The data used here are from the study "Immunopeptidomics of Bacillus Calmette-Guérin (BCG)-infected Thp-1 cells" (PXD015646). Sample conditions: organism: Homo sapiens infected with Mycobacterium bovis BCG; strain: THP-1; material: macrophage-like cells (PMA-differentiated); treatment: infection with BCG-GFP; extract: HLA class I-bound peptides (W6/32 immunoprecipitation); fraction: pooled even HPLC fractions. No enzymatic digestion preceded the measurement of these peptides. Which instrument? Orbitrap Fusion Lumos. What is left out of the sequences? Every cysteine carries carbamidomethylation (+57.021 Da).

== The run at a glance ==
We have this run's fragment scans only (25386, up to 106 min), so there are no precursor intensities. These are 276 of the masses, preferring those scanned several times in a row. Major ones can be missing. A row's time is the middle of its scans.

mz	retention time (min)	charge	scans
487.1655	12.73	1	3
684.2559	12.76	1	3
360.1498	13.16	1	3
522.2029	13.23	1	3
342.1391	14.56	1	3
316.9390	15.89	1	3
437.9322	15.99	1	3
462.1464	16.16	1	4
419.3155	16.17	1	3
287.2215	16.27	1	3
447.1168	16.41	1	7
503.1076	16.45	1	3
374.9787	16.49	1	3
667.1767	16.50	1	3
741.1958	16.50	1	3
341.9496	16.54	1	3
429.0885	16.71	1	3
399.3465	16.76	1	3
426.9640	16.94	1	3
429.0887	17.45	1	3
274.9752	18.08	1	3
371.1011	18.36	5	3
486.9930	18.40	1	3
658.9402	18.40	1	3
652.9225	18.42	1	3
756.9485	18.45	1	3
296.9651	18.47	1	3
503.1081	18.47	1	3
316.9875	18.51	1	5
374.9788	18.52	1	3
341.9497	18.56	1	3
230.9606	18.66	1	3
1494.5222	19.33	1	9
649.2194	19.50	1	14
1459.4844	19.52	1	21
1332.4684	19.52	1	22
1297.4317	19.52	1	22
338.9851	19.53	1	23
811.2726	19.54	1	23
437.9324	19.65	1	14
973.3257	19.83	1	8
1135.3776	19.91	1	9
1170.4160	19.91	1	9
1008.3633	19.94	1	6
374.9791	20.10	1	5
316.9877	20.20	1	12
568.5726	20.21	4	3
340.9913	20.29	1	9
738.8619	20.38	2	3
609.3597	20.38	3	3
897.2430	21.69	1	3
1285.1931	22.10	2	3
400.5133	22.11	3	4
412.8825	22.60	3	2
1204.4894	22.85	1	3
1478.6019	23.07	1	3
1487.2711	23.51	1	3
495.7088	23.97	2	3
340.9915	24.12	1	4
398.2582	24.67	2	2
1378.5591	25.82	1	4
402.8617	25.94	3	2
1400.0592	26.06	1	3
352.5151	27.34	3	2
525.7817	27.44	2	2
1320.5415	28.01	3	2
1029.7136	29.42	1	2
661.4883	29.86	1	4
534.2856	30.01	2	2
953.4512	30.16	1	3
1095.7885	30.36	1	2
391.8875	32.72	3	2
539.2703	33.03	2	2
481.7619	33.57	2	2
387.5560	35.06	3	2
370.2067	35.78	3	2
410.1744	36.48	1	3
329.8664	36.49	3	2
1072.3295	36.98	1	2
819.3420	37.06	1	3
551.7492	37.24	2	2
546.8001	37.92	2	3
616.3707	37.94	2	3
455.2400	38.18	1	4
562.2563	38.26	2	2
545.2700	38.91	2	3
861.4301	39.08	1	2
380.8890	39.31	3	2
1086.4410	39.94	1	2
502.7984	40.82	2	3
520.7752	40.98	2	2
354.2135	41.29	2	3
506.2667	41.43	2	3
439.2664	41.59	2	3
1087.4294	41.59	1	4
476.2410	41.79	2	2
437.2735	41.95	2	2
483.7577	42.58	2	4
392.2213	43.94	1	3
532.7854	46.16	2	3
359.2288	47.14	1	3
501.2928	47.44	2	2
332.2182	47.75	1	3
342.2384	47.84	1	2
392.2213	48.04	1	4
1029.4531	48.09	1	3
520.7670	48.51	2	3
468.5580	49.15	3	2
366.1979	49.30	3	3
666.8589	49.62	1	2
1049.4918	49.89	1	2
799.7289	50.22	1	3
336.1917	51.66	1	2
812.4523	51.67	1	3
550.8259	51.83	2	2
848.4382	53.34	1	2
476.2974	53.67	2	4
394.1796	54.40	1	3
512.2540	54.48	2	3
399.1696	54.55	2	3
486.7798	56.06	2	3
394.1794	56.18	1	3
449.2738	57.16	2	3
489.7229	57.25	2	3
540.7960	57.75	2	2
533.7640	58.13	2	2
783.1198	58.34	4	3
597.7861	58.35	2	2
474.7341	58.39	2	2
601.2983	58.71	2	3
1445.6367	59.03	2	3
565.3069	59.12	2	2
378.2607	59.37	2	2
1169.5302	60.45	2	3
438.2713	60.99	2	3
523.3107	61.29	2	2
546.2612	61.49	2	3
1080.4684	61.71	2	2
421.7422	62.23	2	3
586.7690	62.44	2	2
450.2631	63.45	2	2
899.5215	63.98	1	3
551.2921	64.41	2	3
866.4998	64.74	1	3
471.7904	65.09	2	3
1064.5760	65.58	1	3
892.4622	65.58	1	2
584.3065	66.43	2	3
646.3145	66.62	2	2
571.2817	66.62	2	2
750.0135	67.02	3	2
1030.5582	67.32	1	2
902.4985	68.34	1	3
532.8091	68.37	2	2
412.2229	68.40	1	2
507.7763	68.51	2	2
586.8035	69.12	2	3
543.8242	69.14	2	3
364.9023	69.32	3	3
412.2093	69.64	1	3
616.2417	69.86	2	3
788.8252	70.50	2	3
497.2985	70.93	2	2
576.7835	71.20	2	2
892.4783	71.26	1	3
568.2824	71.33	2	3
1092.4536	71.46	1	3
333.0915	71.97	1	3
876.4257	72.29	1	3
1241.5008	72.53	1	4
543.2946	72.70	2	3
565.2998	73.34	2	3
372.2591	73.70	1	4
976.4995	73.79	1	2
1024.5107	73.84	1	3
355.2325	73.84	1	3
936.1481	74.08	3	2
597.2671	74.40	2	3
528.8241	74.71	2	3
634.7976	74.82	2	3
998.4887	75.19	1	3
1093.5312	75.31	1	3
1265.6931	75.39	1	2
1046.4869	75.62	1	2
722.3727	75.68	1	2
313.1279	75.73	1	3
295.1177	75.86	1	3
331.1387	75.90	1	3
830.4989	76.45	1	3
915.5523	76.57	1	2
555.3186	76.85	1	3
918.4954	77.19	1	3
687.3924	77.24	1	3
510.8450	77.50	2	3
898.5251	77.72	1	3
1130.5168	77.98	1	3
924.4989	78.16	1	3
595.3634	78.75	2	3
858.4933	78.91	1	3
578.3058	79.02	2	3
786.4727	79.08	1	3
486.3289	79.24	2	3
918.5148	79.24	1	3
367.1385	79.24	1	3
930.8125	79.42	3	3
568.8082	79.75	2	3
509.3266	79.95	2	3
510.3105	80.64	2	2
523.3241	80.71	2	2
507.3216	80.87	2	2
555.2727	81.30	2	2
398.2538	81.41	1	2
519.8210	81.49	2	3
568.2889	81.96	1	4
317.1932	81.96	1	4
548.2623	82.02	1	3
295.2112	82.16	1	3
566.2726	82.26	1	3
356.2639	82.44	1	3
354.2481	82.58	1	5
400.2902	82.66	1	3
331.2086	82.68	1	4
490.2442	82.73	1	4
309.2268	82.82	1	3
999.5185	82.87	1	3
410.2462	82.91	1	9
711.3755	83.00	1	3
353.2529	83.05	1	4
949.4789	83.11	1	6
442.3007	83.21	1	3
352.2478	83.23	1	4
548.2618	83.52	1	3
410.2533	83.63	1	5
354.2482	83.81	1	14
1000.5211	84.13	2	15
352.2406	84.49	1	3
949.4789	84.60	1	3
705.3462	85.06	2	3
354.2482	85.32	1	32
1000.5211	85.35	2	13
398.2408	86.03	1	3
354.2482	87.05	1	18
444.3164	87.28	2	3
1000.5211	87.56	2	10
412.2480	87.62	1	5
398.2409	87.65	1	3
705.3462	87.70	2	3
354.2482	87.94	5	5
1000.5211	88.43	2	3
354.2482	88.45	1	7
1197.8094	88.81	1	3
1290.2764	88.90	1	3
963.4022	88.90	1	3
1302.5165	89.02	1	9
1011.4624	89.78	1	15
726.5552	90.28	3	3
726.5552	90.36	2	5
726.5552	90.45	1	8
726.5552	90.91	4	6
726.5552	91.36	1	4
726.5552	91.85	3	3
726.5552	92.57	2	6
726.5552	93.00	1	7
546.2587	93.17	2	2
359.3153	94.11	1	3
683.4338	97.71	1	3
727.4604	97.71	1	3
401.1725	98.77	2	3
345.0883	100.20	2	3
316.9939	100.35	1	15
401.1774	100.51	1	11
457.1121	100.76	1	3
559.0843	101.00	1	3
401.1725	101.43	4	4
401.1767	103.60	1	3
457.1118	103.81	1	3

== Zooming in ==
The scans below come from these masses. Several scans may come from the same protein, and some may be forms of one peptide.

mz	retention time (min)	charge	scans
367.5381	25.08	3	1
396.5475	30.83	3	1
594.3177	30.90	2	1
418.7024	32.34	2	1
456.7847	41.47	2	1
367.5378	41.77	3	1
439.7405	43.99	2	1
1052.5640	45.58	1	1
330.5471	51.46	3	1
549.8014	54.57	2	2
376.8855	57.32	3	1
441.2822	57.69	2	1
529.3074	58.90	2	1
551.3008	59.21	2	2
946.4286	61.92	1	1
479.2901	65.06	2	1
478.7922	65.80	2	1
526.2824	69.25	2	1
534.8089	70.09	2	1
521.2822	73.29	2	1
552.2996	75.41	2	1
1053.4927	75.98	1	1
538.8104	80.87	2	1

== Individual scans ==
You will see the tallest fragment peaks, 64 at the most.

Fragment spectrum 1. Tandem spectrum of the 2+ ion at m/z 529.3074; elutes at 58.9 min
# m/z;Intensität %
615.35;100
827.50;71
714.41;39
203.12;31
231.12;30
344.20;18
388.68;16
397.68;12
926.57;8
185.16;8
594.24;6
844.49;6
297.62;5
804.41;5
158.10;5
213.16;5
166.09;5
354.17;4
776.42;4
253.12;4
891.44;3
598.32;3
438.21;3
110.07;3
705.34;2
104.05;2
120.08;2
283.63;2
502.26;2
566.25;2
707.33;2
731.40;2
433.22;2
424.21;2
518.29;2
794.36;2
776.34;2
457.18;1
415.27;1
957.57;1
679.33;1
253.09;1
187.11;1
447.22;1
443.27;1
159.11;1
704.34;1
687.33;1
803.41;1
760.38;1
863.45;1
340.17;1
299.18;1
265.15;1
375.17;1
Ranking: {"MVIVPTREL": "secure, 99%"}
Source protein: Probable ATP-dependent RNA helicase DDX6 (DDX6, P26196, Homo sapiens)
Peak assignments:
615.35  y5
827.50  y7
714.41  y6
203.12  a2
231.12  b2
344.20  b3
926.57  y8
185.16  internal VI-28
213.16  internal VI
598.32  y5-17
104.05  Imm-M
518.29  y4
415.27  a4
443.27  b4
Probable co-eluting peptide: HDFGHLSVF, charge 2, m/z 529.76; its peaks: y1 166.09, b2 253.09, y2 265.15, b4 457.18, b5 594.24, b6 707.33, b7 794.36

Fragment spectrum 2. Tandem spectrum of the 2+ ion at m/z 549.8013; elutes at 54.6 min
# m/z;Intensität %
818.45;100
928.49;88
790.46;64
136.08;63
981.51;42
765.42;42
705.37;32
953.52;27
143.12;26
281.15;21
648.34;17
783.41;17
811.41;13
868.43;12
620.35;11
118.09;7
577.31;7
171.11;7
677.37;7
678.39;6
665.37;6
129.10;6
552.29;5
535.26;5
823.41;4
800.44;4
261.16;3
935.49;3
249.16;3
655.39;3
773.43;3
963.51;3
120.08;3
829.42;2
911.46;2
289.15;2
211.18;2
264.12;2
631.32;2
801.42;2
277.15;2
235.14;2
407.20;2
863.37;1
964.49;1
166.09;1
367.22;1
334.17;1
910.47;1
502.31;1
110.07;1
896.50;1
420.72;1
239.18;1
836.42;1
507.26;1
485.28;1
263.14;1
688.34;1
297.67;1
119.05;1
Ranking: {"GLYSRQLYV": "secure, 99%"}
Source protein: Ubiquitin-like modifier-activating enzyme 1 (UBA1, P22314, Homo sapiens)
Peak assignments:
818.45  b7
928.49  y7
790.46  a7
136.08  Imm-Y
981.51  b8
765.42  y6
705.37  b6
953.52  a8
143.12  a2
281.15  y2
118.09  y1
577.31  b5
171.11  b2
677.37  a6
678.39  y5
535.26  internal YSRQ
800.44  b7-18
249.16  internal LY-28
963.51  b8-18
911.46  y7-17
289.15  b5(2+)
801.42  b7-17
277.15  internal LY
407.20  internal YSR
964.49  b8-17
334.17  b3
910.47  y7-18
485.28  internal SRQL
263.14  y2-18
688.34  b6-17

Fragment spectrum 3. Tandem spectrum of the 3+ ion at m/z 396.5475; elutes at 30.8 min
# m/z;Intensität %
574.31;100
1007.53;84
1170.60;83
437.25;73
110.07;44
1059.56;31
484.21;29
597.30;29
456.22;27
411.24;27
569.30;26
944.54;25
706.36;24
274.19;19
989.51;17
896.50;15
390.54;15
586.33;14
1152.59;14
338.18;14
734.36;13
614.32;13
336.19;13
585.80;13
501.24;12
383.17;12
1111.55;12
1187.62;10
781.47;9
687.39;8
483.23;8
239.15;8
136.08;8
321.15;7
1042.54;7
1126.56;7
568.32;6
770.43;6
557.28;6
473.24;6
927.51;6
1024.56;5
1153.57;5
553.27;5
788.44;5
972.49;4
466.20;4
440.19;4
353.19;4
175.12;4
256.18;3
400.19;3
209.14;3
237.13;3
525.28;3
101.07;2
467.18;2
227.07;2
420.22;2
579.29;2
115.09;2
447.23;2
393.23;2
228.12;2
Ranking: {"QDRTLHVRY": "secure, 99%"}
Source protein: GPI alpha-1,4-mannosyltransferase I, catalytic subunit (PIGM, Q9H3S5, Homo sapiens)
Peak assignments:
574.31  y4
437.25  y3
110.07  Imm-H
1059.56  y8
484.21  b4-17
597.30  b5-17
944.54  y7
390.54  precursor-18(3+)
586.33  a5
338.18  y2
734.36  b6-17
614.32  b5
501.24  b4
383.17  b3-17
1187.62  precursor
687.39  y5
483.23  b4-18
136.08  Imm-Y
321.15  y2-17
1042.54  y8-17
770.43  y6-18
557.28  y4-17
473.24  a4
927.51  y7-17
788.44  y6
256.18  internal VR
400.19  b3
209.14  internal HV-28
237.13  internal HV
101.07  a1
227.07  b2-17
420.22  y3-17
393.23  internal HVR

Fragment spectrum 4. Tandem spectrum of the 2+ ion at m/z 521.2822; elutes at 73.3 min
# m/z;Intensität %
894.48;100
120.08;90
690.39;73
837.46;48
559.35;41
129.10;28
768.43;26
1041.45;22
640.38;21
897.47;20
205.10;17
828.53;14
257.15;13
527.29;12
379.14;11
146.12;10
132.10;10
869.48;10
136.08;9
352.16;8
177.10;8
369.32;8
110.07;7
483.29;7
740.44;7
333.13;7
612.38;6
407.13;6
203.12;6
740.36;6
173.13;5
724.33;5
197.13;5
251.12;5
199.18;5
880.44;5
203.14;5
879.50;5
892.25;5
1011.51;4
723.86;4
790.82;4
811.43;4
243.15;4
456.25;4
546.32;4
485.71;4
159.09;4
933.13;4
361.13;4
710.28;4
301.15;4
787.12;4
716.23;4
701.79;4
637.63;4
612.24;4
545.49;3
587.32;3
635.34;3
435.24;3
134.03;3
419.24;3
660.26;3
Ranking: {"FGFMTRVAL": "secure, 99%"}
Source protein: Pterin-4-alpha-carbinolamine dehydratase (PCBD1, P61457, Homo sapiens)
Peak assignments:
894.48  y8
120.08  Imm-F
690.39  y6
837.46  y7
559.35  y5
205.10  b2
132.10  y1
352.16  b3
177.10  a2
203.14  y2
419.24  y7(2+)

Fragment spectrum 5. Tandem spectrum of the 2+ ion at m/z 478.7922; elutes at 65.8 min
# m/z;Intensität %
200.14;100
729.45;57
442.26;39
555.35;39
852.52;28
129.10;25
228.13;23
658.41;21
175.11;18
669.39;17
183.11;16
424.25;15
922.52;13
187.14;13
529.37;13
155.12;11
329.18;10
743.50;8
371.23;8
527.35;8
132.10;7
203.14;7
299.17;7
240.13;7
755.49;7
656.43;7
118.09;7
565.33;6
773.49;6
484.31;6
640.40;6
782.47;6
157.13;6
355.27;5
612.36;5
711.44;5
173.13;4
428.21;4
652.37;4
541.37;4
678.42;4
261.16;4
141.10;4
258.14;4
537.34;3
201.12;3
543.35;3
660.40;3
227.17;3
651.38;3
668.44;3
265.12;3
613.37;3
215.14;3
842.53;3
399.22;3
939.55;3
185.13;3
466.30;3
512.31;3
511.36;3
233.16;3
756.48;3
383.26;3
Ranking: {"NLAEKLIGV": "secure, 99%"}
Source protein: Ral GTPase-activating protein subunit beta (RALGAPB, Q86X10, Homo sapiens)
Peak assignments:
200.14  a2
729.45  y7
442.26  internal LAEK
228.13  b2
658.41  y6
175.11  y2
669.39  b6
529.37  y5
329.18  internal AEK
371.23  internal EKL
299.17  b3
240.13  internal EK-18
118.09  y1
484.31  internal EKLI
640.40  y6-18
782.47  b7
157.13  internal LA-28
355.27  internal KLI
711.44  y7-18
428.21  b4
652.37  b6-17
258.14  internal EK
227.17  internal LI
651.38  b6-18
842.53  y8
185.13  internal LA
383.26  y4-18

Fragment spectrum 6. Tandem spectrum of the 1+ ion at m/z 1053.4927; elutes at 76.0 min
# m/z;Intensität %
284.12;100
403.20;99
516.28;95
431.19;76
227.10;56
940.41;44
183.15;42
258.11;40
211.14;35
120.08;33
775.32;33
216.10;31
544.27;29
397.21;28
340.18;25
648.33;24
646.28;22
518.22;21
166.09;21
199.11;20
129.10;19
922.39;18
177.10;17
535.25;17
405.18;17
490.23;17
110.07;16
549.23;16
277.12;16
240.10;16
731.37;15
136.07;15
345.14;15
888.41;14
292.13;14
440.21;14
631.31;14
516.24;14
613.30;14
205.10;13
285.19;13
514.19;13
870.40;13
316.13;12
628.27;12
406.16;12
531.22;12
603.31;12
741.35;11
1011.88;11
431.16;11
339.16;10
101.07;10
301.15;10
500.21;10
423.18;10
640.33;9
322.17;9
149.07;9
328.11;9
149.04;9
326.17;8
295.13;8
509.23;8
Ranking: {"LPEGFSQEF": "secure, 99%"}
Source protein: ATP-dependent RNA helicase DHX29 (DHX29, Q7Z478, Homo sapiens)
Peak assignments:
284.12  internal PEG
516.28  a5
431.19  internal PEGF
940.41  y8
183.15  a2
211.14  b2
120.08  Imm-F
544.27  b5
397.21  b4
340.18  b3
646.28  internal PEGFSQ
518.22  internal PEGFS
166.09  y1
922.39  y8-18
405.18  y3-18
277.12  y2-18
345.14  internal SQE
888.41  b8
292.13  internal GFS
631.31  b6
613.30  b6-18
870.40  b8-18
603.31  a6
741.35  b7-18
101.07  Imm-Q
423.18  y3
295.13  y2

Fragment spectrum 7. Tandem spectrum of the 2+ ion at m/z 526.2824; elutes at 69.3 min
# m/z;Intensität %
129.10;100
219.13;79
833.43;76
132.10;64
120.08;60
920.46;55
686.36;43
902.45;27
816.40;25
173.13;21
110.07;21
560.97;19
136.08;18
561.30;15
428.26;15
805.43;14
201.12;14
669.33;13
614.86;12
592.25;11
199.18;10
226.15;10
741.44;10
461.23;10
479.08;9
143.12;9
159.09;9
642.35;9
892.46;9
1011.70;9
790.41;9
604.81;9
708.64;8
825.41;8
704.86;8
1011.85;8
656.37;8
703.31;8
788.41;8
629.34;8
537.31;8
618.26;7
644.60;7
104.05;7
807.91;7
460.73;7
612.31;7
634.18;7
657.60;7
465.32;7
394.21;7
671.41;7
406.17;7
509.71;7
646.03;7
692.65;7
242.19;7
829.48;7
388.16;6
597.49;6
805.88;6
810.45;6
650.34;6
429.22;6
Ranking: {"KLWSNGFSL": "secure, 99%"}
Source protein: UBX domain-containing protein 2B (UBXN2B, Q14CS0, Homo sapiens)
Peak assignments:
219.13  y2
833.43  b7
132.10  y1
120.08  Imm-F
920.46  b8
686.36  b6
902.45  b8-18
816.40  b7-17
428.26  b3
805.43  a7
201.12  y2-18
669.33  b6-17
159.09  Imm-W
892.46  a8
629.34  b5
460.73  b8(2+)
612.31  b5-17
406.17  internal SNGF
242.19  b2
388.16  internal WSN

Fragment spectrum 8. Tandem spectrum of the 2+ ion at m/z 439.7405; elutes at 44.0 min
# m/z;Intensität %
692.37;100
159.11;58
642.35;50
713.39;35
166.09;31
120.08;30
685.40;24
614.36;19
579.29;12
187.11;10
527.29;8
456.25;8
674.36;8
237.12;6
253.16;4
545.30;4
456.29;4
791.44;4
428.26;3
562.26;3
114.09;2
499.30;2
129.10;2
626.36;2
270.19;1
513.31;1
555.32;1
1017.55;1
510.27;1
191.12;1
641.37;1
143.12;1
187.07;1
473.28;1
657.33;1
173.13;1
Ranking: {"SVIRGEAF": "secure, 98%"}
Source protein: Alpha-2-macroglobulin (A2M, P01023, Homo sapiens)
Peak assignments:
692.37  y6
159.11  a2
642.35  b6
713.39  b7
166.09  y1
120.08  Imm-F
685.40  a7
614.36  a6
579.29  y5
187.11  b2
456.25  internal IRGE
674.36  y6-18
237.12  y2
456.29  b4
791.44  y7
562.26  y5-17
270.19  internal IR
513.31  b5
187.07  internal GE

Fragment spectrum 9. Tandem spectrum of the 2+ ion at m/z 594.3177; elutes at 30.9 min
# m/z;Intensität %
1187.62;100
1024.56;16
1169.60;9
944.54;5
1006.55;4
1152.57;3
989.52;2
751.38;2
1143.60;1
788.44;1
Ranking: {"QDRTLHVRY": "probable, 90%"}
Source protein: GPI alpha-1,4-mannosyltransferase I, catalytic subunit (PIGM, Q9H3S5, Homo sapiens)
Peak assignments:
1187.62  precursor
944.54  y7
1006.55  b8
989.52  b8-17
751.38  b6
788.44  y6

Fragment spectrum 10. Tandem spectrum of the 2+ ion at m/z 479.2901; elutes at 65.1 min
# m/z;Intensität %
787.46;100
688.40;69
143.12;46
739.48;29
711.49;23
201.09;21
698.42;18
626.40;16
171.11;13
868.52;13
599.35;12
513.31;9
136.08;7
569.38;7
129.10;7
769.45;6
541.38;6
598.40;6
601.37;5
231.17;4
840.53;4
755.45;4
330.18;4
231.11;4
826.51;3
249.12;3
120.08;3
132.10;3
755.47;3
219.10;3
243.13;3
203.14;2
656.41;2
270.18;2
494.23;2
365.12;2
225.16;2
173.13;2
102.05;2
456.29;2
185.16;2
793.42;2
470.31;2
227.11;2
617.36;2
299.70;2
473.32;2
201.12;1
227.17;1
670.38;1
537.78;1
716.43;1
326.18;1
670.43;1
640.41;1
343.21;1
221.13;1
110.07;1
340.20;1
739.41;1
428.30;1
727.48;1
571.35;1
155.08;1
Ranking: {"GLVSRLLEA": "secure, 99%"}
Source protein: Telomerase protein component 1 (TEP1, Q99973, Homo sapiens)
Peak assignments:
787.46  y7
688.40  y6
143.12  a2
739.48  b7
711.49  a7
201.09  y2-18
626.40  b6
171.11  b2
868.52  b8
513.31  b5
769.45  y7-18
598.40  a6
601.37  y5
840.53  a8
219.10  y2
243.13  internal LE
270.18  b3
102.05  Imm-E
456.29  internal LVSR
470.31  internal SRLL
227.17  internal LL
343.21  internal VSR

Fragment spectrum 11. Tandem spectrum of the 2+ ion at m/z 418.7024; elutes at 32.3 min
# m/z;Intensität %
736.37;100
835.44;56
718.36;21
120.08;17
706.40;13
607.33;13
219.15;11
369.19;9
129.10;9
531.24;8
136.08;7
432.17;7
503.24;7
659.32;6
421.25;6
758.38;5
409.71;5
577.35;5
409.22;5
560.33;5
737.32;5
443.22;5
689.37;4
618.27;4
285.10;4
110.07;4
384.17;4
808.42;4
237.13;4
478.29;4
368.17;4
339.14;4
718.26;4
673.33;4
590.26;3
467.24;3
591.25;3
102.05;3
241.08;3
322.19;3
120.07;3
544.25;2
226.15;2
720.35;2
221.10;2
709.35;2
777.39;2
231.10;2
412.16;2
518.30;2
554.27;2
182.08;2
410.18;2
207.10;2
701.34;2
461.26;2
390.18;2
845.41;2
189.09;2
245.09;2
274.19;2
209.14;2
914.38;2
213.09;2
Ranking: none found

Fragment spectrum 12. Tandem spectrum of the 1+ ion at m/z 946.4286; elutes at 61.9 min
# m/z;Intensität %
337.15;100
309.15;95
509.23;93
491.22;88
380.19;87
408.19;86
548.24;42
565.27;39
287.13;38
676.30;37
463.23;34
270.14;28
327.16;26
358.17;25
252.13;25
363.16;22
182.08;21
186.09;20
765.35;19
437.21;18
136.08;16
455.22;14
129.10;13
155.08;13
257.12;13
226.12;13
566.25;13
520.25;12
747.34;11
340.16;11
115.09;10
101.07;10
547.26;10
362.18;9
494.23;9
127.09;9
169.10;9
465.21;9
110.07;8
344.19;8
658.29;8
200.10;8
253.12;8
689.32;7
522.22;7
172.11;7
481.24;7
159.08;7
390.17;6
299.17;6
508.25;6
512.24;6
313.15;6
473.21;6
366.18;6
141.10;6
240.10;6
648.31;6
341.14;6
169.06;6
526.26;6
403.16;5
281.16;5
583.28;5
Ranking: {"(-17.03)-QAGPATGQAY": "secure, 99%"}
Source protein: Leukocyte receptor cluster member 8 (LENG8, Q96PV6, Homo sapiens)
Peak assignments:
337.15  b4
309.15  a4
509.23  b6
491.22  b6-18
380.19  a5
408.19  b5
548.24  b7-18
287.13  internal TGQ
676.30  b8-18
270.14  internal PAT
327.16  internal GPAT
358.17  internal ATGQ
252.13  internal PAT-18
363.16  y3-18
182.08  y1
186.09  internal GQ
765.35  b9
136.08  Imm-Y
455.22  internal PATGQ
155.08  a2
257.12  internal GQA
226.12  internal AGP
566.25  b7
747.34  b9-18
101.07  Imm-Q
169.10  internal PA
200.10  internal QA
253.12  y2
689.32  y7-18
522.22  y5-17
172.11  internal QA-28
481.24  a6
159.08  internal TG
390.17  b5-18
141.10  internal PA-28
240.10  b3
526.26  internal PATGQA

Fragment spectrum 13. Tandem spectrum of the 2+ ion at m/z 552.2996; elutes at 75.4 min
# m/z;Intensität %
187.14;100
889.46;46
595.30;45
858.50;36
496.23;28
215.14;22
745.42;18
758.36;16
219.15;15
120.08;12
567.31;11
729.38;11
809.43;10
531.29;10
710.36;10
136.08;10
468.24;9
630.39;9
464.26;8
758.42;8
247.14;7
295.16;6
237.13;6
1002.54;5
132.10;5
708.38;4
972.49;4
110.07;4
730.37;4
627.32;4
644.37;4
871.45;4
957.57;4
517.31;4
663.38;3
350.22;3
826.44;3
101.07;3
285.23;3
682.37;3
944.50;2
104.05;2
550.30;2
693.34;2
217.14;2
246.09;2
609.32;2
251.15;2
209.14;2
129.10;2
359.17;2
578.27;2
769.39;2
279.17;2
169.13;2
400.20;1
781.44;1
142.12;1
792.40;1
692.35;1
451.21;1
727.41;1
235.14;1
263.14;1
Ranking: {"TLMNLHVYI": "secure, 99%"}
Source protein: Putative lipid scramblase CLPTM1 (CLPTM1, O96005, Homo sapiens)
Peak assignments:
187.14  a2
889.46  y7
496.23  internal MNLH
215.14  b2
809.43  b7
531.29  y4
710.36  b6
136.08  Imm-Y
464.26  internal NLHV
758.42  y6
295.16  y2
237.13  internal HV
1002.54  y8
132.10  y1
972.49  b8
110.07  Imm-H
644.37  y5
350.22  internal LHV
682.37  a6
944.50  a8
104.05  Imm-M
693.34  b6-17
246.09  internal MN
251.15  internal LH
209.14  internal HV-28
359.17  internal LMN
400.20  internal HVY
781.44  a7
792.40  b7-17
692.35  b6-18
235.14  internal VY-28
263.14  internal VY

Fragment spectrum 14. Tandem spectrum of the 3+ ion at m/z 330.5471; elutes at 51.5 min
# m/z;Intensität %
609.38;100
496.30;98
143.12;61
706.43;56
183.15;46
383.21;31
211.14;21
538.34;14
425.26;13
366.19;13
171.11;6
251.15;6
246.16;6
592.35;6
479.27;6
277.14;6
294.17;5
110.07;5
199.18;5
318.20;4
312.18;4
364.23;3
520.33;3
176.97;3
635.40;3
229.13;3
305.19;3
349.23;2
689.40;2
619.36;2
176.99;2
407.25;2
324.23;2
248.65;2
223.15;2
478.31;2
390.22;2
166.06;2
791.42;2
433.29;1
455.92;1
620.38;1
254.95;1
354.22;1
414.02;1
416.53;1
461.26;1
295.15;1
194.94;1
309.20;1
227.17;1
Ranking: {"GLLPLLHRA": "secure, 99%"}
Source protein: Protein farnesyltransferase subunit beta (FNTB, P49356, Homo sapiens)
Peak assignments:
609.38  y5
496.30  y4
143.12  a2
706.43  y6
183.15  internal LP-28
383.21  y3
211.14  internal LP
366.19  y3-17
171.11  b2
251.15  internal LH
246.16  y2
592.35  y5-17
479.27  y4-17
294.17  internal HR
110.07  Imm-H
199.18  internal LL-28
364.23  internal LLH
520.33  internal LLHR
229.13  y2-17
305.19  y5(2+)
689.40  y6-17
407.25  internal LHR
324.23  internal LLP
248.65  y4(2+)
223.15  internal LH-28
227.17  internal LL

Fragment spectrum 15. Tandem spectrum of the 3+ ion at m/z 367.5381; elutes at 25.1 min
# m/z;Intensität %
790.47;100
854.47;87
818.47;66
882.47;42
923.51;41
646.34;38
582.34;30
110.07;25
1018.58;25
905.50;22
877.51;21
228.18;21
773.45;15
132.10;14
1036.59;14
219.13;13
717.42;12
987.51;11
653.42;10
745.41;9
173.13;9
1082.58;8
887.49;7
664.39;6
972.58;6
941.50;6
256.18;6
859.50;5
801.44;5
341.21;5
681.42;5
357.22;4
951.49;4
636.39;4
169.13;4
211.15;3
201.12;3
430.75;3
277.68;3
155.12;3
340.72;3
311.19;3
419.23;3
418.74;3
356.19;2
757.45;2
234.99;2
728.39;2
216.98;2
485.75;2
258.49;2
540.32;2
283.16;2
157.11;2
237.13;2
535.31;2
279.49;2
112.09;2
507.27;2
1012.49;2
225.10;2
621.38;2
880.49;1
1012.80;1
Ranking: {"RVM(+15.99)SRVHSL": "secure, 99%"}
Source protein: SUN domain-containing protein 2 (SUN2, Q9UH99, Homo sapiens)
Peak assignments:
854.47  a7
818.47  b7-64
882.47  b7
646.34  b5
582.34  b5-64
110.07  Imm-H
905.50  b8-64
228.18  a2
132.10  y1
219.13  y2
717.42  a6
745.41  b6
256.18  b2
681.42  b6-64
951.49  b8-18
201.12  y2-18
356.19  y3
728.39  b6-17
112.09  Imm-R-17
880.49  y8-64

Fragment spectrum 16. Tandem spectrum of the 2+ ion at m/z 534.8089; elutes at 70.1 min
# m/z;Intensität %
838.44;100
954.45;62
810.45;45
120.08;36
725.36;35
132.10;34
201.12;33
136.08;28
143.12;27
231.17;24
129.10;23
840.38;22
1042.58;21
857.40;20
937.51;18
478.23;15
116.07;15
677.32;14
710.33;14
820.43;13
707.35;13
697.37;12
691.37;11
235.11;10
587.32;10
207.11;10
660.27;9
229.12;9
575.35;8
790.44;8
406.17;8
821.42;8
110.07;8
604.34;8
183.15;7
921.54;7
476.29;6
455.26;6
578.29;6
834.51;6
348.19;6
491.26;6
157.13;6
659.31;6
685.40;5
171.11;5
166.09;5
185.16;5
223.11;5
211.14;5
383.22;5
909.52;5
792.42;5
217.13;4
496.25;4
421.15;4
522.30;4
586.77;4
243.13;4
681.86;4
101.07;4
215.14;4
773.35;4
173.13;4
Ranking: {"FSQKSFLVL": "secure, 99%"}
Source protein: DNA topoisomerase 2-binding protein 1 (TOPBP1, Q92547, Homo sapiens)
Peak assignments:
838.44  b7
810.45  a7
120.08  Imm-F
725.36  b6
132.10  y1
231.17  y2
937.51  b8
820.43  b7-18
707.35  b6-18
697.37  a6
235.11  b2
207.11  a2
821.42  b7-17
921.54  y8
476.29  internal KSFL
578.29  b5
834.51  y7
348.19  internal SFL
491.26  b4
909.52  a8
101.07  Imm-Q

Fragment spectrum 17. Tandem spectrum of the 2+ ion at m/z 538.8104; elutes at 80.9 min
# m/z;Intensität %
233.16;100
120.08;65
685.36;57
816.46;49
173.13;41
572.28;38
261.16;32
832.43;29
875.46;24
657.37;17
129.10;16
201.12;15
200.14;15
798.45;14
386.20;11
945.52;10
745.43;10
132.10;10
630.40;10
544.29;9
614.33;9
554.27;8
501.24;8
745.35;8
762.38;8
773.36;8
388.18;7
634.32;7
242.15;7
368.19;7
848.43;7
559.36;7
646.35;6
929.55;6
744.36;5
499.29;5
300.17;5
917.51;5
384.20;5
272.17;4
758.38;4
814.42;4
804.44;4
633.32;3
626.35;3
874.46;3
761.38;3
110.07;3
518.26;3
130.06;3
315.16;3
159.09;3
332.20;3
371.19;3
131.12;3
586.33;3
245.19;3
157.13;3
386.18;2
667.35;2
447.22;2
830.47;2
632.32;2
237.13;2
Ranking: {"FLADAKWIL": "secure, 99%"}
Source protein: MYND-type zinc finger-containing chromatin reader ZMYND8 (ZMYND8, Q9ULU4, Homo sapiens)
Peak assignments:
233.16  a2
120.08  Imm-F
816.46  y7
261.16  b2
832.43  b7
200.14  internal AK
798.45  y7-18
386.20  internal ADAK
945.52  b8
745.43  y6
132.10  y1
630.40  y5
501.24  internal DAKW
559.36  y4
646.35  b6
929.55  y8
300.17  internal WI
272.17  internal WI-28
814.42  b7-18
804.44  a7
518.26  b5
315.16  internal DAK
159.09  Imm-W
332.20  b3
371.19  internal LADA
245.19  y2
447.22  b4

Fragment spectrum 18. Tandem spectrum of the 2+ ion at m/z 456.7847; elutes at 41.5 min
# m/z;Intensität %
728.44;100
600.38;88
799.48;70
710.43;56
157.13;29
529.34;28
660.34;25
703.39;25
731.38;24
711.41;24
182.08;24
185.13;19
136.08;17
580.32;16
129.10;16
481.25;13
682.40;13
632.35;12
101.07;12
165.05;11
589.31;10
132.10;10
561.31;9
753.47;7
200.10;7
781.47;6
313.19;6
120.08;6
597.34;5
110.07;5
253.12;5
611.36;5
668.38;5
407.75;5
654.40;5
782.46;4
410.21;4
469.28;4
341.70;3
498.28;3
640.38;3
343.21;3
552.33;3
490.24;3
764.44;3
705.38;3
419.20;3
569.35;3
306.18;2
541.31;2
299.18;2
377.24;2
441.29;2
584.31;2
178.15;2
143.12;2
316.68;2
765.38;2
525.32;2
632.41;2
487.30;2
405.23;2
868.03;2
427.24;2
Ranking: {"LAQAARAVL": "secure, 99%"}
Source protein: Transcription factor RFX3 (RFX3, P48380, Homo sapiens) (or a close relative)
Peak assignments:
728.44  y7
600.38  y6
799.48  y8
157.13  a2
529.34  y5
711.41  y7-17
185.13  b2
682.40  b7
101.07  Imm-Q
132.10  y1
753.47  a8
200.10  internal AQ
781.47  b8
313.19  b3
611.36  b6
654.40  a7
782.46  y8-17
341.70  b7(2+)
764.44  b8-17
306.18  b6(2+)
427.24  internal QAAR

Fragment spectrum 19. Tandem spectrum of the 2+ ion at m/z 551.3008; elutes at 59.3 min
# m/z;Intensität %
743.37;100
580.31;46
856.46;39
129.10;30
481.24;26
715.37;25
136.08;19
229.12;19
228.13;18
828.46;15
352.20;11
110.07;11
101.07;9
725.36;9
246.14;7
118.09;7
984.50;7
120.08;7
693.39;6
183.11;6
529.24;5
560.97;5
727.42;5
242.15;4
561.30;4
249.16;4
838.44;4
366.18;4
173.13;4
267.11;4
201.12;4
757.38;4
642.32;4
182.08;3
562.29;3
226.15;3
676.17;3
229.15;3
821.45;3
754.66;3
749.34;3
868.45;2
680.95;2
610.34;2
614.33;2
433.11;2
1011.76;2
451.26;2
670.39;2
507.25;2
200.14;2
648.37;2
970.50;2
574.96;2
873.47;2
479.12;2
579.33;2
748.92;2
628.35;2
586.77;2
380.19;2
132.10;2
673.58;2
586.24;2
Ranking: {"TLHEVYLQV": "secure, 99%"}
Source protein: mRNA-decapping enzyme 1A (DCP1A, Q9NPI6, Homo sapiens)
Peak assignments:
743.37  b6
580.31  b5
856.46  b7
481.24  b4
715.37  a6
136.08  Imm-Y
229.12  y2-17
228.13  y2-18
828.46  a7
352.20  b3
110.07  Imm-H
101.07  Imm-Q
725.36  b6-18
246.14  y2
118.09  y1
984.50  b8
529.24  internal HEVY
242.15  internal LQ
838.44  b7-18
366.18  internal HEV
267.11  internal HE
562.29  b5-18
380.19  internal LHE

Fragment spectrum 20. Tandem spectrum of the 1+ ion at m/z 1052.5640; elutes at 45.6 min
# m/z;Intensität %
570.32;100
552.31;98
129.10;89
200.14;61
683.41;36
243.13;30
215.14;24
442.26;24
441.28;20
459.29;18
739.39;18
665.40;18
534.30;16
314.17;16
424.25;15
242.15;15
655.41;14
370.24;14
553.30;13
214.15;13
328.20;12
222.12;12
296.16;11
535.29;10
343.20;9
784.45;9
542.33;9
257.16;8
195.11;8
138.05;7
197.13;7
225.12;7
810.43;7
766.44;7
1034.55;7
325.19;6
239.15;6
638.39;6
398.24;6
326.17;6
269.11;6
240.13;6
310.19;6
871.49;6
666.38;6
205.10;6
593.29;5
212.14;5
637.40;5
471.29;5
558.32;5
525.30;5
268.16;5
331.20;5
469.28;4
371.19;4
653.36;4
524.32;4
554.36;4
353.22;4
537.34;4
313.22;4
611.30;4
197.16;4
Ranking: {"ELAKQITSY": "secure, 99%"}
Source protein: T-complex protein 1 subunit theta (CCT8, P50990, Homo sapiens)
Peak assignments:
570.32  b5
552.31  b5-18
200.14  internal AK
683.41  b6
243.13  b2
215.14  a2
442.26  b4
441.28  internal LAKQ
739.39  y6
665.40  b6-18
314.17  b3
424.25  b4-18
242.15  internal QI
655.41  a6
370.24  internal KQI
553.30  b5-17
214.15  internal QI-28
328.20  internal AKQ
343.20  internal QIT
784.45  b7
542.33  a5
257.16  internal KQ
810.43  y7
766.44  b7-18
1034.55  precursor-18
325.19  internal QIT-18
269.11  y2
871.49  b8
666.38  b6-17
593.29  y5-18
471.29  internal KQIT
313.22  internal LAK
611.30  y5

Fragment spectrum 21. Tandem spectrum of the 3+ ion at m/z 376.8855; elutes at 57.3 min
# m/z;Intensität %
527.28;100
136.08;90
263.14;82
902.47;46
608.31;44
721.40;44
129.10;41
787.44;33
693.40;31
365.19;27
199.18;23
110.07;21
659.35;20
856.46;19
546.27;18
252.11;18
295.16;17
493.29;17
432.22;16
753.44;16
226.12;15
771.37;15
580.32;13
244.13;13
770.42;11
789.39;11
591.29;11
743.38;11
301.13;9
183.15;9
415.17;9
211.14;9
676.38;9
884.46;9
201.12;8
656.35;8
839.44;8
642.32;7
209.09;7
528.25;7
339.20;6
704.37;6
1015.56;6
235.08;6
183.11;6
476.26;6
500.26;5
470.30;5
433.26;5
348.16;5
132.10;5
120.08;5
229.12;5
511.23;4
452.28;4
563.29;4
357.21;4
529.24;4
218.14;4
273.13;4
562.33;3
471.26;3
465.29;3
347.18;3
Ranking: {"LLDKLNHYL": "secure, 99%"}
Source protein: Exocyst complex component 8 (EXOC8, Q8IYI6, Homo sapiens)
Peak assignments:
136.08  Imm-Y
902.47  y7
787.44  y6
365.19  internal LNH
199.18  a2
110.07  Imm-H
659.35  y5
546.27  y4
295.16  y2
493.29  internal KLNH
432.22  y3
770.42  y6-17
415.17  internal NHY
884.46  y7-18
642.32  y5-17
528.25  y4-18
1015.56  y8
470.30  b4
132.10  y1
452.28  b4-18
357.21  internal LDK
529.24  y4-17
471.26  internal DKLN

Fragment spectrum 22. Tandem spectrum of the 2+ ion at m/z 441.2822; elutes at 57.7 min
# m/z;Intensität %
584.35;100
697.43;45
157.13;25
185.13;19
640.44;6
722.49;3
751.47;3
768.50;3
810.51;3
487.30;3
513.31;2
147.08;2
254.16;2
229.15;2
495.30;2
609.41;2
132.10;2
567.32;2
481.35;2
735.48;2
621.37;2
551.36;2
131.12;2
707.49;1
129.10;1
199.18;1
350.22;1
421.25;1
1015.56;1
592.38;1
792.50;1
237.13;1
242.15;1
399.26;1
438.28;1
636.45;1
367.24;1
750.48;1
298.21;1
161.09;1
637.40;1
Ranking: {"ALLARLPGA": "uncertain, 40%", "ALLAPLRGA": "outside chance, 30%", "AIIPLRAGA": "outside chance, 15%"}
Peak assignments for the first candidate:
584.35  y6
697.43  y7
157.13  a2
185.13  b2
810.51  y8
513.31  y5
147.08  y2
567.32  y6-17
735.48  b7
707.49  a7
792.50  b8
438.28  internal ARLP
367.24  internal RLP
298.21  b3

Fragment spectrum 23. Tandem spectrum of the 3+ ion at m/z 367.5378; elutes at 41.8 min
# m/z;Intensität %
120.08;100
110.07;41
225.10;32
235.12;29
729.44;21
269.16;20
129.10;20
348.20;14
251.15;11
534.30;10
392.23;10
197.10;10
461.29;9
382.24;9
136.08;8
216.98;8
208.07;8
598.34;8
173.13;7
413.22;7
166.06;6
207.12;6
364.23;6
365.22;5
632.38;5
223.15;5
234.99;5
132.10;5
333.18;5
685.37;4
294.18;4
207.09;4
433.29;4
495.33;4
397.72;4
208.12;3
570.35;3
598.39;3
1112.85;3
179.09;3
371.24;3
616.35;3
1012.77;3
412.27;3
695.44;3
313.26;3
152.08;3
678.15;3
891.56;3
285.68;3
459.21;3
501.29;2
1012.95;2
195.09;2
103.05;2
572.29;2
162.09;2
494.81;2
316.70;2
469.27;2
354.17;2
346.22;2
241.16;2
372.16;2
Ranking: {"FSHPHILHL": "secure, 99%"}
Source protein: Ephrin type-A receptor 1 (EPHA1, P21709, Homo sapiens)
Peak assignments:
120.08  Imm-F
110.07  Imm-H
225.10  internal SH
235.12  internal HP
729.44  y6
269.16  y2
348.20  internal PHI
251.15  y2-18
197.10  internal SH-28
461.29  internal PHIL
382.24  y3
598.34  internal PHILH
207.12  internal HP-28
364.23  y3-18
365.22  y6(2+)
632.38  y5
132.10  y1
207.09  internal SH-18
495.33  y4
459.21  internal SHPH
501.29  internal HILH
316.70  y5(2+)
372.16  b3

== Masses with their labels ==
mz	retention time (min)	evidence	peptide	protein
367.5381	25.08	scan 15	RVM(+15.99)SRVHSL	SUN2
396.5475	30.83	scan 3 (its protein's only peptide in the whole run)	QDRTLHVRY	PIGM (rests on one peptide)
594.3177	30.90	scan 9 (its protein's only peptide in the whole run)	QDRTLHVRY	PIGM (rests on one peptide)
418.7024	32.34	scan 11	unknown	-
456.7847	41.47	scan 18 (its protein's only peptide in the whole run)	LAQAARAVL	RFX3 (or a close relative) (rests on one peptide)
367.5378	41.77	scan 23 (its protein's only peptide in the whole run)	FSHPHILHL	EPHA1 (rests on one peptide)
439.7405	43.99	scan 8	SVIRGEAF	A2M
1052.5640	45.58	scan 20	ELAKQITSY	CCT8
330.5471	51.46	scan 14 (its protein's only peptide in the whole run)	GLLPLLHRA	FNTB (rests on one peptide)
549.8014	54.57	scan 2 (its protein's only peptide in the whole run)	GLYSRQLYV	UBA1 (rests on one peptide)
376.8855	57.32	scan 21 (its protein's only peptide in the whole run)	LLDKLNHYL	EXOC8 (rests on one peptide)
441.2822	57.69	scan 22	ALLARLPGA (only a guess)	-
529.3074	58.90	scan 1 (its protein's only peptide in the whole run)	MVIVPTREL	DDX6 (rests on one peptide)
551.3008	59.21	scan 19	TLHEVYLQV	DCP1A
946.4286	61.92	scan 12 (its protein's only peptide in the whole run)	(-17.03)-QAGPATGQAY	LENG8 (rests on one peptide)
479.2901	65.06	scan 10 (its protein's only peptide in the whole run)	GLVSRLLEA	TEP1 (rests on one peptide)
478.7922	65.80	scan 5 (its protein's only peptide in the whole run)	NLAEKLIGV	RALGAPB (rests on one peptide)
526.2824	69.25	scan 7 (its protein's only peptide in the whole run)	KLWSNGFSL	UBXN2B (rests on one peptide)
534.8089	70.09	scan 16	FSQKSFLVL	TOPBP1
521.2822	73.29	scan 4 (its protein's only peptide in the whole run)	FGFMTRVAL	PCBD1 (rests on one peptide)
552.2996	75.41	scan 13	TLMNLHVYI	CLPTM1
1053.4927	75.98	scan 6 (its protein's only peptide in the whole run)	LPEGFSQEF	DHX29 (rests on one peptide)
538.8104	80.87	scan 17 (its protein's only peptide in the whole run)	FLADAKWIL	ZMYND8 (rests on one peptide)